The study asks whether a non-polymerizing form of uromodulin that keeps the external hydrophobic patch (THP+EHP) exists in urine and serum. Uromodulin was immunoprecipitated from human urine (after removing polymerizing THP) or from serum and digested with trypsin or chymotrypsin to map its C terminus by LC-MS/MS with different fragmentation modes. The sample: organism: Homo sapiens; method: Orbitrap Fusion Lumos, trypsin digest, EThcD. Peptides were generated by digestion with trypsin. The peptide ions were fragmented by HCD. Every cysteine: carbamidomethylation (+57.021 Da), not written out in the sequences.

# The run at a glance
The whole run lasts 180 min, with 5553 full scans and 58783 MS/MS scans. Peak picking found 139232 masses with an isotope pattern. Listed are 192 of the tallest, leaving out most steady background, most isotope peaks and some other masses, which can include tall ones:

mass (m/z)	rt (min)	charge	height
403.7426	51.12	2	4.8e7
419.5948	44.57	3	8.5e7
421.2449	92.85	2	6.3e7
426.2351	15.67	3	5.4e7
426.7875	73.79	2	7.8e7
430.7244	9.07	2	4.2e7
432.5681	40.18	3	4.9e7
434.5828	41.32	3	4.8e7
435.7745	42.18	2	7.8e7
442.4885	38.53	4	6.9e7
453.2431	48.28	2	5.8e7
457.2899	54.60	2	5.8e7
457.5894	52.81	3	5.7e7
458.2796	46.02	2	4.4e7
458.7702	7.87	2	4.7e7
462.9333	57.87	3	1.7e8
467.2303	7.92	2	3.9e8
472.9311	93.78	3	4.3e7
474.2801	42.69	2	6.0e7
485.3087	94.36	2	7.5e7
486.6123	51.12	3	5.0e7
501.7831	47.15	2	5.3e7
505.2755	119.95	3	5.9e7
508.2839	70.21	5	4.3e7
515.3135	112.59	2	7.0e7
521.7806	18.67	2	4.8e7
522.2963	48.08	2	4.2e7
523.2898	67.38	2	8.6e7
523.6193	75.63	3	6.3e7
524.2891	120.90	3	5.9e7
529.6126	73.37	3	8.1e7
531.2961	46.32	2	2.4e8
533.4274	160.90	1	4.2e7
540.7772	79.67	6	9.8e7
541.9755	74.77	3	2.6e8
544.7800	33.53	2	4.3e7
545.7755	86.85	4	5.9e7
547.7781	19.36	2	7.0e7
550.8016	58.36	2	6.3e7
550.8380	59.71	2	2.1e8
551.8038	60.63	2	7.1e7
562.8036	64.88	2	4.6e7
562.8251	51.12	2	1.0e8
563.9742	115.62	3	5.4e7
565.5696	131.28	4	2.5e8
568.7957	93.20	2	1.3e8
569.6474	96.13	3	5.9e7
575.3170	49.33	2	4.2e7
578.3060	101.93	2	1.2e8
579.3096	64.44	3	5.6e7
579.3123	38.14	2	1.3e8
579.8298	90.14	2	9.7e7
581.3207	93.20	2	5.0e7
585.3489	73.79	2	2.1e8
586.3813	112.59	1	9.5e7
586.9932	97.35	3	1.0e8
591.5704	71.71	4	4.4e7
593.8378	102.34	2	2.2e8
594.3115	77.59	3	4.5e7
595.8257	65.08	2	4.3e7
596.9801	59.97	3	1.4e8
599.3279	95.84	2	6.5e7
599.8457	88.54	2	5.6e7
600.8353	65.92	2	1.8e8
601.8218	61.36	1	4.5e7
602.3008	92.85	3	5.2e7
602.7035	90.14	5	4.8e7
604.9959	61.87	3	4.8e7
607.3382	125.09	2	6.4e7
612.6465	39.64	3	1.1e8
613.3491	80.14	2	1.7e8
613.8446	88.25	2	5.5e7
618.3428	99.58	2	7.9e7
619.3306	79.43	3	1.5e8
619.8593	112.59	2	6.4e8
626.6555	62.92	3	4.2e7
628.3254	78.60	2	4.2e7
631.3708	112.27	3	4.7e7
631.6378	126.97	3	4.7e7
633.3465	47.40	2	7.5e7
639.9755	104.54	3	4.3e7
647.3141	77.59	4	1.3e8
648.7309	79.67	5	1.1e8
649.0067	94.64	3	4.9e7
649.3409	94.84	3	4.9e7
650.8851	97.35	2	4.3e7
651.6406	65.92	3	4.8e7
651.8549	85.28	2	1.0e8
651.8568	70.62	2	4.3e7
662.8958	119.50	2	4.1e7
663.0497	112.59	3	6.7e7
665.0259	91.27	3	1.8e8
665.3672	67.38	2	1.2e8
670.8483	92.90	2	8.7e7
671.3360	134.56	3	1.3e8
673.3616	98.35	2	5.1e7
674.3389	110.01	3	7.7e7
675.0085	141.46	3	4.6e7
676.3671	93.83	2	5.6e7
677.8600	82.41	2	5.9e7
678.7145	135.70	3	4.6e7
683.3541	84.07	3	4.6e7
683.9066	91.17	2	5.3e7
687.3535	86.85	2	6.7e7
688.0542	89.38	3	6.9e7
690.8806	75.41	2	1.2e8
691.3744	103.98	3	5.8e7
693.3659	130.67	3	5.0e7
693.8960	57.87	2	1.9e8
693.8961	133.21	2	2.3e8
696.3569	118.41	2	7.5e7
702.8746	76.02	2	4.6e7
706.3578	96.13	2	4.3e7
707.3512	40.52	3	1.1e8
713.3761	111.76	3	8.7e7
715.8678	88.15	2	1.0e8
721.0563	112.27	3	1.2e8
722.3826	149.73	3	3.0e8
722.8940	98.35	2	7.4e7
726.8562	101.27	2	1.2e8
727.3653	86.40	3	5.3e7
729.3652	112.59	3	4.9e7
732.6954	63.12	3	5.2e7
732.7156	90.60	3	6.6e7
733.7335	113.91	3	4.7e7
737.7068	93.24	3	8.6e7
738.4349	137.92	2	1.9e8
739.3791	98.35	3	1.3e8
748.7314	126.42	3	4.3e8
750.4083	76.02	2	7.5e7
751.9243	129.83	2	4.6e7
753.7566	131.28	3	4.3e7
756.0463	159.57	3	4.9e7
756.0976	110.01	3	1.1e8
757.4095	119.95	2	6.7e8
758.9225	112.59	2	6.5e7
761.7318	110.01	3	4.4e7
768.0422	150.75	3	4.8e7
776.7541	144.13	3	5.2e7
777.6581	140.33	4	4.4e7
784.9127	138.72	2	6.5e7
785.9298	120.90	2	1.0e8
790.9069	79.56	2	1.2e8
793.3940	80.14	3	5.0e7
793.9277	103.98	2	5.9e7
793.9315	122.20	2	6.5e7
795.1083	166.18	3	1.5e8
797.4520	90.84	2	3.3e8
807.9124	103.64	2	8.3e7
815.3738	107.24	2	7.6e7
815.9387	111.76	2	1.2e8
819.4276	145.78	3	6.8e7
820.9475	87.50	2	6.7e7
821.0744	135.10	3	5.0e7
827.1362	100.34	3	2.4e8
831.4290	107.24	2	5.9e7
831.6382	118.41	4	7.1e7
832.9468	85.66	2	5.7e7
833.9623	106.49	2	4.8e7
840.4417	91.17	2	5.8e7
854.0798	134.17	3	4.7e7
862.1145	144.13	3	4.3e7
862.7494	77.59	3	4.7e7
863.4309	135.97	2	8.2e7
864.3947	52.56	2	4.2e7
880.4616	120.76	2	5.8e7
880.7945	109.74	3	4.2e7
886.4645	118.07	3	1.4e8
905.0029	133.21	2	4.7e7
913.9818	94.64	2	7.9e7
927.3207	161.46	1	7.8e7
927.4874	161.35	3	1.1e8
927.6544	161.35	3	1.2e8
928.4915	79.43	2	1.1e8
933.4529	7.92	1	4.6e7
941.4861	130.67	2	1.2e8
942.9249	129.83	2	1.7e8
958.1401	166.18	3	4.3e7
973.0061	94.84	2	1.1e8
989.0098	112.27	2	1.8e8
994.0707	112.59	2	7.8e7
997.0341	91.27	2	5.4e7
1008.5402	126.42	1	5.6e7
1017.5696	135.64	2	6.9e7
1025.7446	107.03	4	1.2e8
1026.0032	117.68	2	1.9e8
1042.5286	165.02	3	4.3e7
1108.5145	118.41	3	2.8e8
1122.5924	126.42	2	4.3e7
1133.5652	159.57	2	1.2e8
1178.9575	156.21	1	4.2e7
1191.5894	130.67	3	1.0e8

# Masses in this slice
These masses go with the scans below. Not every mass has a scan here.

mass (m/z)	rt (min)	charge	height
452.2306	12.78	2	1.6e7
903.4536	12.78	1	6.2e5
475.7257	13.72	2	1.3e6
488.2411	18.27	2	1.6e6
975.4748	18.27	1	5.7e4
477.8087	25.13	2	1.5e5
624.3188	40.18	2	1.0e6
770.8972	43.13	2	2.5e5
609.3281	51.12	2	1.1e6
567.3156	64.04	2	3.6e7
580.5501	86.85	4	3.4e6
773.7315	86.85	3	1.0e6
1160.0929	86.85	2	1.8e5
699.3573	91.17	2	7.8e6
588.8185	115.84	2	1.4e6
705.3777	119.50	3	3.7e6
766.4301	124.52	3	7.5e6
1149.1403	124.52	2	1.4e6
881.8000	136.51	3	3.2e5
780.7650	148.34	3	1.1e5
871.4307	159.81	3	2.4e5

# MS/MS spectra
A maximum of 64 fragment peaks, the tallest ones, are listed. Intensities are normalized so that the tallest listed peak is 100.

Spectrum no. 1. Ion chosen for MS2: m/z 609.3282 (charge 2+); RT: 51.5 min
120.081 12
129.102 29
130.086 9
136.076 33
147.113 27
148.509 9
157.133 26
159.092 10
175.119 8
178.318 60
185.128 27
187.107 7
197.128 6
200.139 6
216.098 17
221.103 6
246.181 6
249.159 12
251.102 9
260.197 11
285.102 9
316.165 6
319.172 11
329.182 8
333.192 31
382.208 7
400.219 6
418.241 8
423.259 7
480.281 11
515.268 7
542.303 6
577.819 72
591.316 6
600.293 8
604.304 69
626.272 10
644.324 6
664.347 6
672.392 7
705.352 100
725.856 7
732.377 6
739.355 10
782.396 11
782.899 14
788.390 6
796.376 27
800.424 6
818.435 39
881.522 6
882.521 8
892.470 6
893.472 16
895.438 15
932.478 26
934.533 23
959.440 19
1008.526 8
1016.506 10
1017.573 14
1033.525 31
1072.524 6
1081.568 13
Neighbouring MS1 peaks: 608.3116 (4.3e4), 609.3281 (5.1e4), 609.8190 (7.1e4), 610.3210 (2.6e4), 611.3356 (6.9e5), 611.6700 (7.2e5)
What each peak is:
| m/z | ion |
|---|---|
| 175.119 | y1 |
| 319.172 | y3 |
| 418.241 | y4 |
| 604.304 | y6 |
| 705.352 | y7 |
| 818.435 | y8 |
| 932.478 | y9 |
| 1033.525 | y10 |
| 185.128 | b2 |
| 400.219 | b4 |
| 1016.506 | y10-NH3 |
| 382.208 | b4-H2O |
| 782.396 | b8-H2O |
| 157.133 | a2 |
| 329.182 | int(LTN) |
Candidate: ALTNLTGEVSGR 0.99

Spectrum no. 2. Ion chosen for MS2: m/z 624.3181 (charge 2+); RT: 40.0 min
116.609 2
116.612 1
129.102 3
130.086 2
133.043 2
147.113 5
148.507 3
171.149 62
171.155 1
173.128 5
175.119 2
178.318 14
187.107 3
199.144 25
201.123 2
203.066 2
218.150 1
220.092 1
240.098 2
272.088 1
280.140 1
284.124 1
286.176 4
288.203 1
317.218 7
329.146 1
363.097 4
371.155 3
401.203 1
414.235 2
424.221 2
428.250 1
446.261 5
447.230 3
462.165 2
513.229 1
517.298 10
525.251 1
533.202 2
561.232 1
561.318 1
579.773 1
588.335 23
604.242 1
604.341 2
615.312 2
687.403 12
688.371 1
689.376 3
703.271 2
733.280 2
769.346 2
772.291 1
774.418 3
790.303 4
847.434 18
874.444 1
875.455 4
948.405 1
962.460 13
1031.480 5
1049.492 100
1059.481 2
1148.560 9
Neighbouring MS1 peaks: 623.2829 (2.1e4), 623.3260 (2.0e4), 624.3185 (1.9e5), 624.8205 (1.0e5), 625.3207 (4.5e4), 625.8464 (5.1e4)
What each peak is:
| m/z | ion |
|---|---|
| 147.113 | y1 |
| 317.218 | y3 |
| 446.261 | y4 |
| 517.298 | y5 |
| 588.335 | y6 |
| 687.403 | y7 |
| 847.434 | y8 |
| 424.221 | y8^2 |
| 962.460 | y9 |
| 1049.492 | y10 |
| 525.251 | y10^2 |
| 1148.560 | y11 |
| 199.144 | b2 |
| 286.176 | b3 |
| 401.203 | b4 |
| 561.232 | b5 |
| 129.102 | y1-H2O |
| 130.086 | y1-NH3 |
| 428.250 | y4-H2O |
| 1031.480 | y10-H2O |
| 171.149 | a2 |
| 615.312 | precursor-H2O^2 |
| 187.107 | int(VS) |
| 203.066 | int(SD) |
| 329.146 | int(AAEG) |
| 363.097 | int(SDC) |
| 462.165 | int(VSDC) |
| 133.043 | imm. C(cam) |
Candidate: VVSDCVAAEGIK 0.99

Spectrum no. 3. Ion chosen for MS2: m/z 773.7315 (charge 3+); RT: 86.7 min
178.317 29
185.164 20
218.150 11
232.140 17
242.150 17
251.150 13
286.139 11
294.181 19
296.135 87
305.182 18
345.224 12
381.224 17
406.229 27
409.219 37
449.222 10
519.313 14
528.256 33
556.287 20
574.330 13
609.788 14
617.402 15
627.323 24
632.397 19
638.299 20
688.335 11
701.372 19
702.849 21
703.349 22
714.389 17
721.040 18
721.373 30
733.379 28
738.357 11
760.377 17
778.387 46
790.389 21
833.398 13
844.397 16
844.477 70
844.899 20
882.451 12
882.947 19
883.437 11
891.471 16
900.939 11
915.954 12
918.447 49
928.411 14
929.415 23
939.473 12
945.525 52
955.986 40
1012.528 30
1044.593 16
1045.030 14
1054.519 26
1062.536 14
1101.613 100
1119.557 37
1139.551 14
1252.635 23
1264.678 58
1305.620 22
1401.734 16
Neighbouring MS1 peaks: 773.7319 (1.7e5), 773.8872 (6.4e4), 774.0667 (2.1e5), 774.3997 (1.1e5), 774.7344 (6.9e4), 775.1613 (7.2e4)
What each peak is:
| m/z | ion |
|---|---|
| 218.150 | y2 |
| 305.182 | y3 |
| 406.229 | y4 |
| 519.313 | y5 |
| 632.397 | y6 |
| 844.477 | y8 |
| 945.525 | y9 |
| 1044.593 | y10 |
| 1101.613 | y11 |
| 1264.678 | y12 |
| 1401.734 | y13 |
| 701.372 | y13^2 |
| 882.451 | y16^2 |
| 955.986 | y17^2 |
| 1012.528 | y18^2 |
| 721.040 | y19^3 |
| 296.135 | b3 |
| 409.219 | b4 |
| 556.287 | b5 |
| 627.323 | b6 |
| 790.389 | b7 |
| 918.447 | b8 |
| 528.256 | b9^2 |
| 609.788 | b10^2 |
| 638.299 | b11^2 |
| 738.357 | b13^2 |
| 844.397 | b15^2 |
| 900.939 | b16^2 |
| 381.224 | a4 |
| 251.150 | int(HL) |
| 721.373 | y19^3 13C |
| 844.899 | b15^2 13C |
| 882.947 | y16^2 13C |
Candidate: TGHLFAYQHYGVTPDILTSAK 0.99

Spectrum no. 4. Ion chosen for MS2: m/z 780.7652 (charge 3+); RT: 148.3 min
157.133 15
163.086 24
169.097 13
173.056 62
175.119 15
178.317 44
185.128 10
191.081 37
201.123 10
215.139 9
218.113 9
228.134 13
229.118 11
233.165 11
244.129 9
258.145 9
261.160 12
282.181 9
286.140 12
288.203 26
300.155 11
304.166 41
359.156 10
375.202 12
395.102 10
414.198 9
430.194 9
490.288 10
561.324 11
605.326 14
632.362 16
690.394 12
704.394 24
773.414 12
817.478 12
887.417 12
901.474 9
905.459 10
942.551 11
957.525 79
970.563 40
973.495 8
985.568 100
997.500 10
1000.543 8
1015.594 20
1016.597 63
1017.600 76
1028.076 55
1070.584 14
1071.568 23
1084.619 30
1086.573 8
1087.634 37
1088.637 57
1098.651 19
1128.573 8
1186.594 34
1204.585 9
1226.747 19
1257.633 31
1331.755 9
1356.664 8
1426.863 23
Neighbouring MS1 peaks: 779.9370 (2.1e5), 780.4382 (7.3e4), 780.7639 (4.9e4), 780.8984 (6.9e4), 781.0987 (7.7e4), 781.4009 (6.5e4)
What each peak is:
| m/z | ion |
|---|---|
| 175.119 | y1 |
| 288.203 | y2 |
| 605.326 | y5 |
| 704.394 | y6 |
| 817.478 | y7 |
| 985.568 | y9 |
| 1098.651 | y10 |
| 1226.747 | y11 |
| 1426.863 | y13 |
| 970.563 | y19^2 |
| 1028.076 | y20^2 |
| 1084.619 | y21^2 |
| 173.056 | b1 |
| 286.140 | b2 |
| 244.129 | y4-NH3^2 |
| 258.145 | a2 |
| 282.181 | int(LPA) |
Candidate: (carb)-EIDGGAQTVSLKLPAIVTTDLR 0.90

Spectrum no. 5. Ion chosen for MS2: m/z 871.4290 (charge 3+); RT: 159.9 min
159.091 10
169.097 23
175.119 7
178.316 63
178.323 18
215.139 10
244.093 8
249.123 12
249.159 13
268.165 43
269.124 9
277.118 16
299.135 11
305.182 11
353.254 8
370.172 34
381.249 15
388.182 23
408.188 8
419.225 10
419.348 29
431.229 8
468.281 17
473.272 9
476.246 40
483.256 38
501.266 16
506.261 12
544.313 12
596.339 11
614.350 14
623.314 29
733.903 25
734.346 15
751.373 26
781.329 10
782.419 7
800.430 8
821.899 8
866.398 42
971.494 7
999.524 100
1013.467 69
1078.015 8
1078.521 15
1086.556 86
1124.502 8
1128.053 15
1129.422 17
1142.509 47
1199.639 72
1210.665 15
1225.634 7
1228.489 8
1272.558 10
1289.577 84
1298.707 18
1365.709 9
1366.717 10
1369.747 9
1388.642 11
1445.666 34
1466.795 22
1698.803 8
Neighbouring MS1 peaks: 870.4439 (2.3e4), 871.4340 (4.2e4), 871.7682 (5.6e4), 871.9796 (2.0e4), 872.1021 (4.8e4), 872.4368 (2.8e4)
What each peak is:
| m/z | ion |
|---|---|
| 305.182 | y3 |
| 419.225 | y4 |
| 476.246 | y5 |
| 623.314 | y6 |
| 751.373 | y7 |
| 866.398 | y8 |
| 1013.467 | y9 |
| 1142.509 | y10 |
| 1289.577 | y11 |
| 1388.642 | y12 |
| 1445.666 | y13 |
| 1698.803 | y16 |
| 388.182 | b4 |
| 501.266 | b5 |
| 614.350 | b6 |
| 800.430 | b7 |
| 971.494 | b9 |
| 734.346 | y7-NH3 |
| 1124.502 | y10-H2O |
| 1272.558 | y11-NH3 |
| 269.124 | b3-H2O |
| 370.172 | b4-H2O |
| 483.256 | b5-H2O |
| 596.339 | b6-H2O |
| 782.419 | b7-H2O |
| 473.272 | a5 |
| 215.139 | int(TI) |
| 244.093 | int(DQ) |
| 249.123 | int(FE-CO) |
| 277.118 | int(FE) |
| 159.091 | imm. W |
Candidate: ASQTILWNGPVGVFEFDQFGNGTK 0.99
Further peaks fit a co-eluting peptide: YLPAVLSPALDEWLR [z=2] - y1 175.119, b5 544.313, y8 999.524, y9 1086.556, y10 1199.639, y11 1298.707, y12 1369.747, y13 1466.795

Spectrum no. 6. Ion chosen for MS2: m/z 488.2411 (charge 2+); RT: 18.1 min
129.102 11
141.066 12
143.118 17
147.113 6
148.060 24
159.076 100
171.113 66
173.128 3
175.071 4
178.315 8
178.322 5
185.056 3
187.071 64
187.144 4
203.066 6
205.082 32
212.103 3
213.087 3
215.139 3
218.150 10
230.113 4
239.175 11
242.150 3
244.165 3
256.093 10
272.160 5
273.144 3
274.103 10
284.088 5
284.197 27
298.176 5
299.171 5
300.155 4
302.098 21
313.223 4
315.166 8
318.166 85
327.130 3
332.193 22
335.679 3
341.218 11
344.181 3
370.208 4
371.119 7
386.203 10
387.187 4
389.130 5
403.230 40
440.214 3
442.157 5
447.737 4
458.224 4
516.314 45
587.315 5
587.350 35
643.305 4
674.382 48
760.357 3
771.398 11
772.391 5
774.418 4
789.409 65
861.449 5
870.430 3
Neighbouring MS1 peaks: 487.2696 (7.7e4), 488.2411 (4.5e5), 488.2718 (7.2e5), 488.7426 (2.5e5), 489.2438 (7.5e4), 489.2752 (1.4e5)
What each peak is:
| m/z | ion |
|---|---|
| 147.113 | y1 |
| 218.150 | y2 |
| 332.193 | y3 |
| 403.230 | y4 |
| 516.314 | y5 |
| 587.350 | y6 |
| 674.382 | y7 |
| 789.409 | y8 |
| 187.071 | b2 |
| 302.098 | b3 |
| 389.130 | b4 |
| 129.102 | y1-H2O |
| 315.166 | y3-NH3 |
| 386.203 | y4-NH3 |
| 771.398 | y8-H2O |
| 772.391 | y8-NH3 |
| 284.088 | b3-H2O |
| 371.119 | b4-H2O |
| 442.157 | b5-H2O |
| 159.076 | a2 |
| 274.103 | a3 |
| 175.071 | int(DS-CO) |
| 185.056 | int(DS-H2O) |
| 203.066 | int(DS) |
| 272.160 | int(SAL) |
| 299.171 | int(LAN) |
| 370.208 | int(ALAN) |
| 387.187 | int(DSAL) |
Candidate: DADSALANAK 0.99

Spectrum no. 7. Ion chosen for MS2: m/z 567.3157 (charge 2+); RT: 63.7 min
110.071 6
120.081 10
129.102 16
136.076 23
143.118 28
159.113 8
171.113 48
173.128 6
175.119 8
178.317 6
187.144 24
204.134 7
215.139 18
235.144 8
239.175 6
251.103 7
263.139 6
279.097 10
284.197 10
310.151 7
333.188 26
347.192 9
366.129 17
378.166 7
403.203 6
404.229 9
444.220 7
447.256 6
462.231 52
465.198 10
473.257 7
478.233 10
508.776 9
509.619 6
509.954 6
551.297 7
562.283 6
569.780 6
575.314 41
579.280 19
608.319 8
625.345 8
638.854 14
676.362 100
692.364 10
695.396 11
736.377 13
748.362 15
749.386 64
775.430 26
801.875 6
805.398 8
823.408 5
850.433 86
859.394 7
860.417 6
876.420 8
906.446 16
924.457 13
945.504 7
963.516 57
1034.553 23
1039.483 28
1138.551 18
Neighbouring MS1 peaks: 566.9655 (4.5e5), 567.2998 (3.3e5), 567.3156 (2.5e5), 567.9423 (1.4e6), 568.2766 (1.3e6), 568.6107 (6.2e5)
What each peak is:
| m/z | ion |
|---|---|
| 347.192 | y3 |
| 478.233 | y4 |
| 579.280 | y5 |
| 692.364 | y6 |
| 749.386 | y7 |
| 850.433 | y8 |
| 963.516 | y9 |
| 1034.553 | y10 |
| 171.113 | b2 |
| 284.197 | b3 |
| 129.102 | y1-H2O |
| 945.504 | y9-H2O |
| 473.257 | y9-H2O^2 |
| 508.776 | y10-H2O^2 |
| 143.118 | a2 |
| 403.203 | int(GLTM) |
Candidate: VALTGLTMAEK 0.99
Further peaks fit a co-eluting peptide: KFQFGQSTVTLETGR [z=3] - y1 175.119, y3 333.188, b3 404.229, y4 462.231, b4 551.297, y5 575.314, b5 608.319, y6 676.362, b6 736.377, y7 775.430, b7 823.408, b8 924.457

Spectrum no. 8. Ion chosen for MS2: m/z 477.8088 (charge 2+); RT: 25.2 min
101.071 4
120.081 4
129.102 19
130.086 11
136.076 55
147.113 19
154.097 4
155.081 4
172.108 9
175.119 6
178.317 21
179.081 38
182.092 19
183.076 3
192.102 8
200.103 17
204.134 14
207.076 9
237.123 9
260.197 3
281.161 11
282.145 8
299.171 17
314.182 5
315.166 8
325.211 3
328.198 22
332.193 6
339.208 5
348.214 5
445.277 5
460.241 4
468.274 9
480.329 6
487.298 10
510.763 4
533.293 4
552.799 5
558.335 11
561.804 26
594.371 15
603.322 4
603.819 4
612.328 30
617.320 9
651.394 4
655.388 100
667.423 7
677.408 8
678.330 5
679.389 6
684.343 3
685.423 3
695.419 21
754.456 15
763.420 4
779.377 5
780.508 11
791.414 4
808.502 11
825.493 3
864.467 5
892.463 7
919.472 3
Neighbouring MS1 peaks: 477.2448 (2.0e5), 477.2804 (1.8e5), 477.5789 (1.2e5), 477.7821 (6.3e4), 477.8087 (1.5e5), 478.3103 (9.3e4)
What each peak is:
| m/z | ion |
|---|---|
| 147.113 | y1 |
| 260.197 | y2 |
| 685.423 | y6 |
| 480.329 | b4 |
| 594.371 | b5 |
| 695.419 | b6 |
| 348.214 | b6^2 |
| 808.502 | b7 |
| 129.102 | y1-H2O |
| 130.086 | y1-NH3 |
| 677.408 | b6-H2O |
| 339.208 | b6-H2O^2 |
| 667.423 | a6 |
| 780.508 | a7 |
Candidate: RLPLNTLK 0.65 or RLPINTLK 0.30
Further peaks fit a co-eluting peptide: QAVPAAQLR [z=2] - y1 175.119, b2 200.103, b3 299.171, y4 487.298, y5 558.335, y6 655.388, y7 754.456, y8 825.493

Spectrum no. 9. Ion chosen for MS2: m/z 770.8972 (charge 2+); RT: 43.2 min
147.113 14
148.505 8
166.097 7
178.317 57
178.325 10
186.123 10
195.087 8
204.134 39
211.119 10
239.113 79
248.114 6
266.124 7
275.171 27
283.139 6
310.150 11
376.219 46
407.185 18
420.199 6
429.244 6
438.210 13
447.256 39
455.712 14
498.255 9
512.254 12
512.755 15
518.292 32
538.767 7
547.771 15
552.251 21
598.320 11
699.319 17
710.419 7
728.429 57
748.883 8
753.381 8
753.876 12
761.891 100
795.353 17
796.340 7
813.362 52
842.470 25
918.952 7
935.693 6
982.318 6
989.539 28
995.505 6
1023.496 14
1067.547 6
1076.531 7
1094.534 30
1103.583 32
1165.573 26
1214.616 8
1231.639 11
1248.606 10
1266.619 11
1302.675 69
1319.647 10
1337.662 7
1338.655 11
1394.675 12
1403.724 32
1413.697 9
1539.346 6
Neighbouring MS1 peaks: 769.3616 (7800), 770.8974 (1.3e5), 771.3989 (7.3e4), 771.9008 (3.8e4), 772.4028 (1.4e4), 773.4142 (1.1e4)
What each peak is:
| m/z | ion |
|---|---|
| 147.113 | y1 |
| 204.134 | y2 |
| 275.171 | y3 |
| 376.219 | y4 |
| 447.256 | y5 |
| 518.292 | y6 |
| 728.429 | y8 |
| 842.470 | y9 |
| 989.539 | y10 |
| 1103.583 | y11 |
| 1231.639 | y12 |
| 1302.675 | y13 |
| 1403.724 | y14 |
| 239.113 | b2 |
| 310.150 | b3 |
| 438.210 | b4 |
| 552.251 | b5 |
| 699.319 | b6 |
| 813.362 | b7 |
| 407.185 | b7^2 |
| 455.712 | b8^2 |
| 1023.496 | b9 |
| 512.254 | b9^2 |
| 1094.534 | b10 |
| 547.771 | b10^2 |
| 1165.573 | b11 |
| 1266.619 | b12 |
| 1337.662 | b13 |
| 1394.675 | b14 |
| 186.123 | y2-H2O |
| 429.244 | y5-H2O |
| 710.419 | y8-H2O |
| 1214.616 | y12-NH3 |
| 420.199 | b4-H2O |
| 795.353 | b7-H2O |
| 796.340 | b7-NH3 |
| 1076.531 | b10-H2O |
| 538.767 | b10-H2O^2 |
| 1248.606 | b12-H2O |
| 1319.647 | b13-H2O |
| 211.119 | a2 |
| 995.505 | a9 |
| 761.891 | precursor-H2O^2 |
| 512.755 | b9^2 13C |
| 1338.655 | b13 13C |
Candidate: HTAQNFNPLAATAGK 0.99

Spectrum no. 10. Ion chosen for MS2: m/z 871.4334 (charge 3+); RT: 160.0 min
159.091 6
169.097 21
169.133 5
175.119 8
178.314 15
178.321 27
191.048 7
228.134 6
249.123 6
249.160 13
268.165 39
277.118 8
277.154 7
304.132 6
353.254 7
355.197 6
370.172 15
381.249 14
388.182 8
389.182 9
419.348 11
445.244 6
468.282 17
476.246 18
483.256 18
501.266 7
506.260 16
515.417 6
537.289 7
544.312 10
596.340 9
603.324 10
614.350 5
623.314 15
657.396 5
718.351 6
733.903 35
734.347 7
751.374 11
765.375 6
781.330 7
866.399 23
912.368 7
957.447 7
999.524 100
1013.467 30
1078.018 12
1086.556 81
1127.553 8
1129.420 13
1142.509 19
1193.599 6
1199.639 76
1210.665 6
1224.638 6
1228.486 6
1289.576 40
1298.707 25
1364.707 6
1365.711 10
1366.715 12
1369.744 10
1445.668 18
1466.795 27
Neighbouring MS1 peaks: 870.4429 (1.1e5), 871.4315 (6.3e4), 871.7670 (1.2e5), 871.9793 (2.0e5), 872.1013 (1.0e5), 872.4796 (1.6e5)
The same precursor as scan 5 and at about the same time. Recurring here: that scan's y5, y6, y7, y8, y9, y10, y11 and y13.
What each peak is:
| m/z | ion |
|---|---|
| 476.246 | y5 |
| 623.314 | y6 |
| 751.374 | y7 |
| 866.399 | y8 |
| 1013.467 | y9 |
| 1142.509 | y10 |
| 1289.576 | y11 |
| 1445.668 | y13 |
| 388.182 | b4 |
| 501.266 | b5 |
| 614.350 | b6 |
| 1224.638 | b12 |
| 734.347 | y7-NH3 |
| 370.172 | b4-H2O |
| 483.256 | b5-H2O |
| 596.340 | b6-H2O |
| 159.091 | imm. W |
Candidate: ASQTILWNGPVGVFEFDQFGNGTK 0.99
Further peaks fit a co-eluting peptide: YLPAVLSPALDEWLR [z=2] - y1 175.119, b2 277.154, b4 445.244, b5 544.312, y4 603.324, b6 657.396, y5 718.351, y8 999.524, y9 1086.556, y10 1199.639, y11 1298.707, y12 1369.744, y13 1466.795

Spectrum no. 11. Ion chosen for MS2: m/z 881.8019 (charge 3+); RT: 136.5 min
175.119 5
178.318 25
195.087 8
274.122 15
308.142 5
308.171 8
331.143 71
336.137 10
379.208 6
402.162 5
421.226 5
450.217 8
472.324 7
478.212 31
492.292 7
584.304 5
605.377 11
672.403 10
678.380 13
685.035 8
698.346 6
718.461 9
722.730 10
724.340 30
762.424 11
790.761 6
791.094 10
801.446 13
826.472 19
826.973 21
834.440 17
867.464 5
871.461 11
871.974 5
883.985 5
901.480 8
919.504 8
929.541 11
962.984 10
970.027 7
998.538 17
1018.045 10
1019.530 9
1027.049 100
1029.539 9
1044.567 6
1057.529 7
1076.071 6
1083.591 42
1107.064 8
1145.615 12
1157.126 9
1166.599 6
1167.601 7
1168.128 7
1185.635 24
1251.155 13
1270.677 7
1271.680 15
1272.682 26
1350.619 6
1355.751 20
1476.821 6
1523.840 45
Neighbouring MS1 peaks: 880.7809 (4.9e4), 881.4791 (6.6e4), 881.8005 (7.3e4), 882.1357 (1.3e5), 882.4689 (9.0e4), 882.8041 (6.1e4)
What each peak is:
| m/z | ion |
|---|---|
| 175.119 | y1 |
| 472.324 | y4 |
| 672.403 | y6 |
| 801.446 | y7 |
| 929.541 | y8 |
| 1044.567 | y9 |
| 1145.615 | y10 |
| 1355.751 | y12 |
| 678.380 | y12^2 |
| 1523.840 | y14 |
| 762.424 | y14^2 |
| 826.472 | y15^2 |
| 883.985 | y16^2 |
| 919.504 | y17^2 |
| 970.027 | y18^2 |
| 998.538 | y19^2 |
| 1027.049 | y20^2 |
| 1083.591 | y21^2 |
| 1157.126 | y22^2 |
| 1185.635 | y23^2 |
| 790.761 | y23^3 |
| 1251.155 | y24^2 |
| 834.440 | y24^3 |
| 274.122 | b2 |
| 331.143 | b3 |
| 478.212 | b4 |
| 1018.045 | y20-H2O^2 |
| 450.217 | a4 |
| 336.137 | int(MGF) |
| 791.094 | y23^3 13C |
| 826.973 | y15^2 13C |
Candidate: (carb)-VMGFIGGTADKPAPITDKEAEAILR 0.85 or other 0.15

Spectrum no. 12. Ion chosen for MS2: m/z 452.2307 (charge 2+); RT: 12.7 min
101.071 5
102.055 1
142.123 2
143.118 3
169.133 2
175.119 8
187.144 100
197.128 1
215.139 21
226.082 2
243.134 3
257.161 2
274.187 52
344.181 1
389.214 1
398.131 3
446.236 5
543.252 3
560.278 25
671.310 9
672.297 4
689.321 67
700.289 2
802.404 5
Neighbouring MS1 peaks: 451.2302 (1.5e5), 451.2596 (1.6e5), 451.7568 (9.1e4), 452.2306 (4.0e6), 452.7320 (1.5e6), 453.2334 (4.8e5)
What each peak is:
| m/z | ion |
|---|---|
| 175.119 | y1 |
| 274.187 | y2 |
| 389.214 | y3 |
| 446.236 | y4 |
| 560.278 | y5 |
| 689.321 | y6 |
| 802.404 | y7 |
| 215.139 | b2 |
| 344.181 | b3 |
| 257.161 | y2-NH3 |
| 543.252 | y5-NH3 |
| 671.310 | y6-H2O |
| 672.297 | y6-NH3 |
| 197.128 | b2-H2O |
| 187.144 | a2 |
| 243.134 | int(LE) |
| 102.055 | imm. E |
Candidate: TLENGDVR 0.99

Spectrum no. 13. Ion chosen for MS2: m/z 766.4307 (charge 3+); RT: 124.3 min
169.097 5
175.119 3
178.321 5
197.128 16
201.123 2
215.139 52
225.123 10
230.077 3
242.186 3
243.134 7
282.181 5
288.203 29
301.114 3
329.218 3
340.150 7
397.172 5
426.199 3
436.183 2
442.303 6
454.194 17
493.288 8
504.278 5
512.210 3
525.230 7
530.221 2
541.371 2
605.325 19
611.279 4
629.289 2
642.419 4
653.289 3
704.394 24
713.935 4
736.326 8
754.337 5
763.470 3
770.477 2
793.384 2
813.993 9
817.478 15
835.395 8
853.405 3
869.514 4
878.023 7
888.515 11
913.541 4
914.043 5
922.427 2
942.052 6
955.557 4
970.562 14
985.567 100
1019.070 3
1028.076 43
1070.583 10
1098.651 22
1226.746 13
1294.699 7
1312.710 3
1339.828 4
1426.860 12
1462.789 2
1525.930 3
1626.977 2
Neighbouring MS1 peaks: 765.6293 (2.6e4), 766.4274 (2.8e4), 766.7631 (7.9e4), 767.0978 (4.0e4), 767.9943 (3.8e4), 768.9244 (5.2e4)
Against scan 4, the neutral mass is about 43.00 Da lighter. The peaks in common include scan 4's y6, y7, y9, y10, y11, y13, y19^2 and y20^2. Moved by the same mass: that scan's b2 to 243.134.
What each peak is:
| m/z | ion |
|---|---|
| 175.119 | y1 |
| 288.203 | y2 |
| 504.278 | y4 |
| 605.325 | y5 |
| 704.394 | y6 |
| 817.478 | y7 |
| 888.515 | y8 |
| 985.567 | y9 |
| 493.288 | y9^2 |
| 1098.651 | y10 |
| 1226.746 | y11 |
| 1339.828 | y12 |
| 1426.860 | y13 |
| 713.935 | y13^2 |
| 1525.930 | y14 |
| 763.470 | y14^2 |
| 1626.977 | y15 |
| 813.993 | y15^2 |
| 878.023 | y16^2 |
| 913.541 | y17^2 |
| 942.052 | y18^2 |
| 970.562 | y19^2 |
| 1028.076 | y20^2 |
| 243.134 | b2 |
| 1312.710 | b13 |
| 869.514 | y16-NH3^2 |
| 1019.070 | y20-H2O^2 |
| 225.123 | b2-H2O |
| 340.150 | b3-H2O |
| 397.172 | b4-H2O |
| 454.194 | b5-H2O |
| 525.230 | b6-H2O |
| 653.289 | b7-H2O |
| 754.337 | b8-H2O |
| 853.405 | b9-H2O |
| 1294.699 | b13-H2O |
| 1462.789 | b15-H2O |
| 215.139 | a2 |
| 169.097 | int(PA) |
| 201.123 | int(TV) |
| 230.077 | int(DGG) |
| 242.186 | int(LK) |
| 282.181 | int(LPA) |
| 301.114 | int(DGGA) |
| 329.218 | int(SLK) |
| 442.303 | int(SLKL) |
| 914.043 | y17^2 13C |
Candidate: EIDGGAQTVSLKLPAIVTTDLR 0.99

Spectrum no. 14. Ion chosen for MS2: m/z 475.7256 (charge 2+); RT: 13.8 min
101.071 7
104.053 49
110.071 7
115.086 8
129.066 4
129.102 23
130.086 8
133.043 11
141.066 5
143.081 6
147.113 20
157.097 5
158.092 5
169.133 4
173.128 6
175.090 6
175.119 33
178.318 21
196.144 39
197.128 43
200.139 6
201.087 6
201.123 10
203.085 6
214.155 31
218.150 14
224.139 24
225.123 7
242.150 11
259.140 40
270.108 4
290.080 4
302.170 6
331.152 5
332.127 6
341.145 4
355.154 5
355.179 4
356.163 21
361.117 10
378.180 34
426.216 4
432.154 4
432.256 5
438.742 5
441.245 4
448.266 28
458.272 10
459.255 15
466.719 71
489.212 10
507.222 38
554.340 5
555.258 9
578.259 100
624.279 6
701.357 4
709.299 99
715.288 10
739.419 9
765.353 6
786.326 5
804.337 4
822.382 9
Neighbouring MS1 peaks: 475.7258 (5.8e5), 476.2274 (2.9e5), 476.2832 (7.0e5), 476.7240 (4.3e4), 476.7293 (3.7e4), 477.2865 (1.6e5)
What each peak is:
| m/z | ion |
|---|---|
| 147.113 | y1 |
| 218.150 | y2 |
| 378.180 | y3 |
| 507.222 | y4 |
| 578.259 | y5 |
| 709.299 | y6 |
| 355.154 | y6^2 |
| 822.382 | y7 |
| 242.150 | b2 |
| 804.337 | b7 |
| 129.102 | y1-H2O |
| 130.086 | y1-NH3 |
| 200.139 | y2-H2O |
| 201.123 | y2-NH3 |
| 489.212 | y4-H2O |
| 224.139 | b2-H2O |
| 225.123 | b2-NH3 |
| 355.179 | b3-H2O |
| 356.163 | b3-NH3 |
| 426.216 | b4-H2O |
| 555.258 | b5-H2O |
| 715.288 | b6-H2O |
| 786.326 | b7-H2O |
| 101.071 | a1 |
| 214.155 | a2 |
| 466.719 | precursor-H2O^2 |
| 175.090 | int(MA-CO) |
| 201.087 | int(AE) |
| 203.085 | int(MA) |
| 290.080 | int(EC) |
| 332.127 | int(MAE) |
| 361.117 | int(AEC) |
| 432.154 | int(AECA) |
| 104.053 | imm. M |
| 133.043 | imm. C(cam) |
Candidate: QLMAECAK 0.99

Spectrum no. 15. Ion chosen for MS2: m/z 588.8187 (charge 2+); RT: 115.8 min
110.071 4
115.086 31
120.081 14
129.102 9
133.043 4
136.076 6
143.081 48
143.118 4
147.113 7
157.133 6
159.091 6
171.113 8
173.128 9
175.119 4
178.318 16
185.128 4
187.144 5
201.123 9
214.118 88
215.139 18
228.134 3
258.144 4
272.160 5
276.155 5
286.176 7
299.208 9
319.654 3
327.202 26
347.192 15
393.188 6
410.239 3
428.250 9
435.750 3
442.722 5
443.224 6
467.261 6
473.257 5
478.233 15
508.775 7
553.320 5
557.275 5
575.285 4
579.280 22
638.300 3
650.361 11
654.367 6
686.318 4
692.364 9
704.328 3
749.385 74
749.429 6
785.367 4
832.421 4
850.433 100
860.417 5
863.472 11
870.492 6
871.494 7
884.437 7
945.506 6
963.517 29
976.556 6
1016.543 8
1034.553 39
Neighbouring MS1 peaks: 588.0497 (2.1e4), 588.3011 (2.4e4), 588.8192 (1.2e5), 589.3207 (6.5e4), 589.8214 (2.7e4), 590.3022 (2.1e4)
Against scan 7, this peptide measures about 43.01 Da heavier. The peaks in common include that scan's y3, y4, y5, y6, y7, y8, y9 and y10. Moved by the same mass: that scan's b2 to 214.118, b3 to 327.202.
What each peak is:
| m/z | ion |
|---|---|
| 147.113 | y1 |
| 276.155 | y2 |
| 347.192 | y3 |
| 478.233 | y4 |
| 579.280 | y5 |
| 692.364 | y6 |
| 749.385 | y7 |
| 850.433 | y8 |
| 963.517 | y9 |
| 1034.553 | y10 |
| 143.081 | b1 |
| 214.118 | b2 |
| 327.202 | b3 |
| 428.250 | b4 |
| 129.102 | y1-H2O |
| 258.144 | y2-H2O |
| 832.421 | y8-H2O |
| 945.506 | y9-H2O |
| 473.257 | y9-H2O^2 |
| 1016.543 | y10-H2O |
| 508.775 | y10-H2O^2 |
| 410.239 | b4-H2O |
| 467.261 | b5-H2O |
| 115.086 | a1 |
| 299.208 | a3 |
| 143.118 | int(GL-CO) |
| 157.133 | int(AL-CO) |
| 171.113 | int(GL) |
| 185.128 | int(AL) |
| 187.144 | int(LT-CO) |
| 215.139 | int(LT) |
| 272.160 | int(LTG) |
| 286.176 | int(ALT) |
Candidate: (carb)-VALTGLTMAEK 0.85 or other 0.15

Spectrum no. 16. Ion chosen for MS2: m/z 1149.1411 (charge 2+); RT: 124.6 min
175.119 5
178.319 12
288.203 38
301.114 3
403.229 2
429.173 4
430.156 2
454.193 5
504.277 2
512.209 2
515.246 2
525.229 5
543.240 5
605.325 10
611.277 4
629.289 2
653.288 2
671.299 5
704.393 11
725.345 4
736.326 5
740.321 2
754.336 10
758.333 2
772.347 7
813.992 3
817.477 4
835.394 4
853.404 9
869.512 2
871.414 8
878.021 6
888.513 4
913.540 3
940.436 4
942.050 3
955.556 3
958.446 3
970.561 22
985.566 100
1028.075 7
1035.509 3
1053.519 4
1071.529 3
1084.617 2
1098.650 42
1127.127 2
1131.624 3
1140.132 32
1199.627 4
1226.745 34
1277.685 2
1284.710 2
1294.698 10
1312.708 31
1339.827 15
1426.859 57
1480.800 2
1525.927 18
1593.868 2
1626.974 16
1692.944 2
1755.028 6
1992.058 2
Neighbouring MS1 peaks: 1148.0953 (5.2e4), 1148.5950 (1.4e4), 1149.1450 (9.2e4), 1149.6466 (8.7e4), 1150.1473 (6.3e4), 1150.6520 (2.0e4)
Same neutral mass as scan 13, at another charge and at about the same time. The peaks in common include that scan's y14, y15, y15^2, y16^2, y17^2, y18^2, y19^2 and y20^2.
What each peak is:
| m/z | ion |
|---|---|
| 175.119 | y1 |
| 288.203 | y2 |
| 403.229 | y3 |
| 504.277 | y4 |
| 605.325 | y5 |
| 704.393 | y6 |
| 817.477 | y7 |
| 888.513 | y8 |
| 985.566 | y9 |
| 1098.650 | y10 |
| 1226.745 | y11 |
| 1339.827 | y12 |
| 1426.859 | y13 |
| 1525.927 | y14 |
| 1626.974 | y15 |
| 813.992 | y15^2 |
| 1755.028 | y16 |
| 878.021 | y16^2 |
| 913.540 | y17^2 |
| 942.050 | y18^2 |
| 970.561 | y19^2 |
| 1028.075 | y20^2 |
| 1084.617 | y21^2 |
| 543.240 | b6 |
| 671.299 | b7 |
| 772.347 | b8 |
| 871.414 | b9 |
| 958.446 | b10 |
| 1071.529 | b11 |
| 1199.627 | b12 |
| 1312.708 | b13 |
| 1480.800 | b15 |
| 1692.944 | b17 |
| 869.512 | y16-NH3^2 |
| 454.193 | b5-H2O |
| 525.229 | b6-H2O |
| 653.288 | b7-H2O |
| 754.336 | b8-H2O |
| 853.404 | b9-H2O |
| 940.436 | b10-H2O |
| 1053.519 | b11-H2O |
| 1294.698 | b13-H2O |
| 1992.058 | b20-H2O |
| 515.246 | a6 |
| 1284.710 | a13 |
| 1140.132 | precursor-H2O^2 |
| 301.114 | int(DGGA) |
Candidate: EIDGGAQTVSLKLPAIVTTDLR 0.99

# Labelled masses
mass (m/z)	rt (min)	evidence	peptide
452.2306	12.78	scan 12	TLENGDVR
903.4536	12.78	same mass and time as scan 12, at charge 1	TLENGDVR
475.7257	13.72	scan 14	QLMAECAK
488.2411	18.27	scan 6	DADSALANAK
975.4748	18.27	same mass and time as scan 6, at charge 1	DADSALANAK
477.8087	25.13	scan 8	RLPLNTLK (I or L uncertain)
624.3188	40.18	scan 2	VVSDCVAAEGIK
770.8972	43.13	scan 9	HTAQNFNPLAATAGK
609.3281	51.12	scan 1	ALTNLTGEVSGR
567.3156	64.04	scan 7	VALTGLTMAEK
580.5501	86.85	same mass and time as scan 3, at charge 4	TGHLFAYQHYGVTPDILTSAK
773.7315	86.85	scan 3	TGHLFAYQHYGVTPDILTSAK
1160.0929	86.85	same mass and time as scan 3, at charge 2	TGHLFAYQHYGVTPDILTSAK
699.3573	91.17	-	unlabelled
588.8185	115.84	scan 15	(carb)-VALTGLTMAEK
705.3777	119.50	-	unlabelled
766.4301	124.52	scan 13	EIDGGAQTVSLKLPAIVTTDLR
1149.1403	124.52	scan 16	EIDGGAQTVSLKLPAIVTTDLR
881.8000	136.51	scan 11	(carb)-VMGFIGGTADKPAPITDKEAEAILR
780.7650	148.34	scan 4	(carb)-EIDGGAQTVSLKLPAIVTTDLR
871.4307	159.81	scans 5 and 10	ASQTILWNGPVGVFEFDQFGNGTK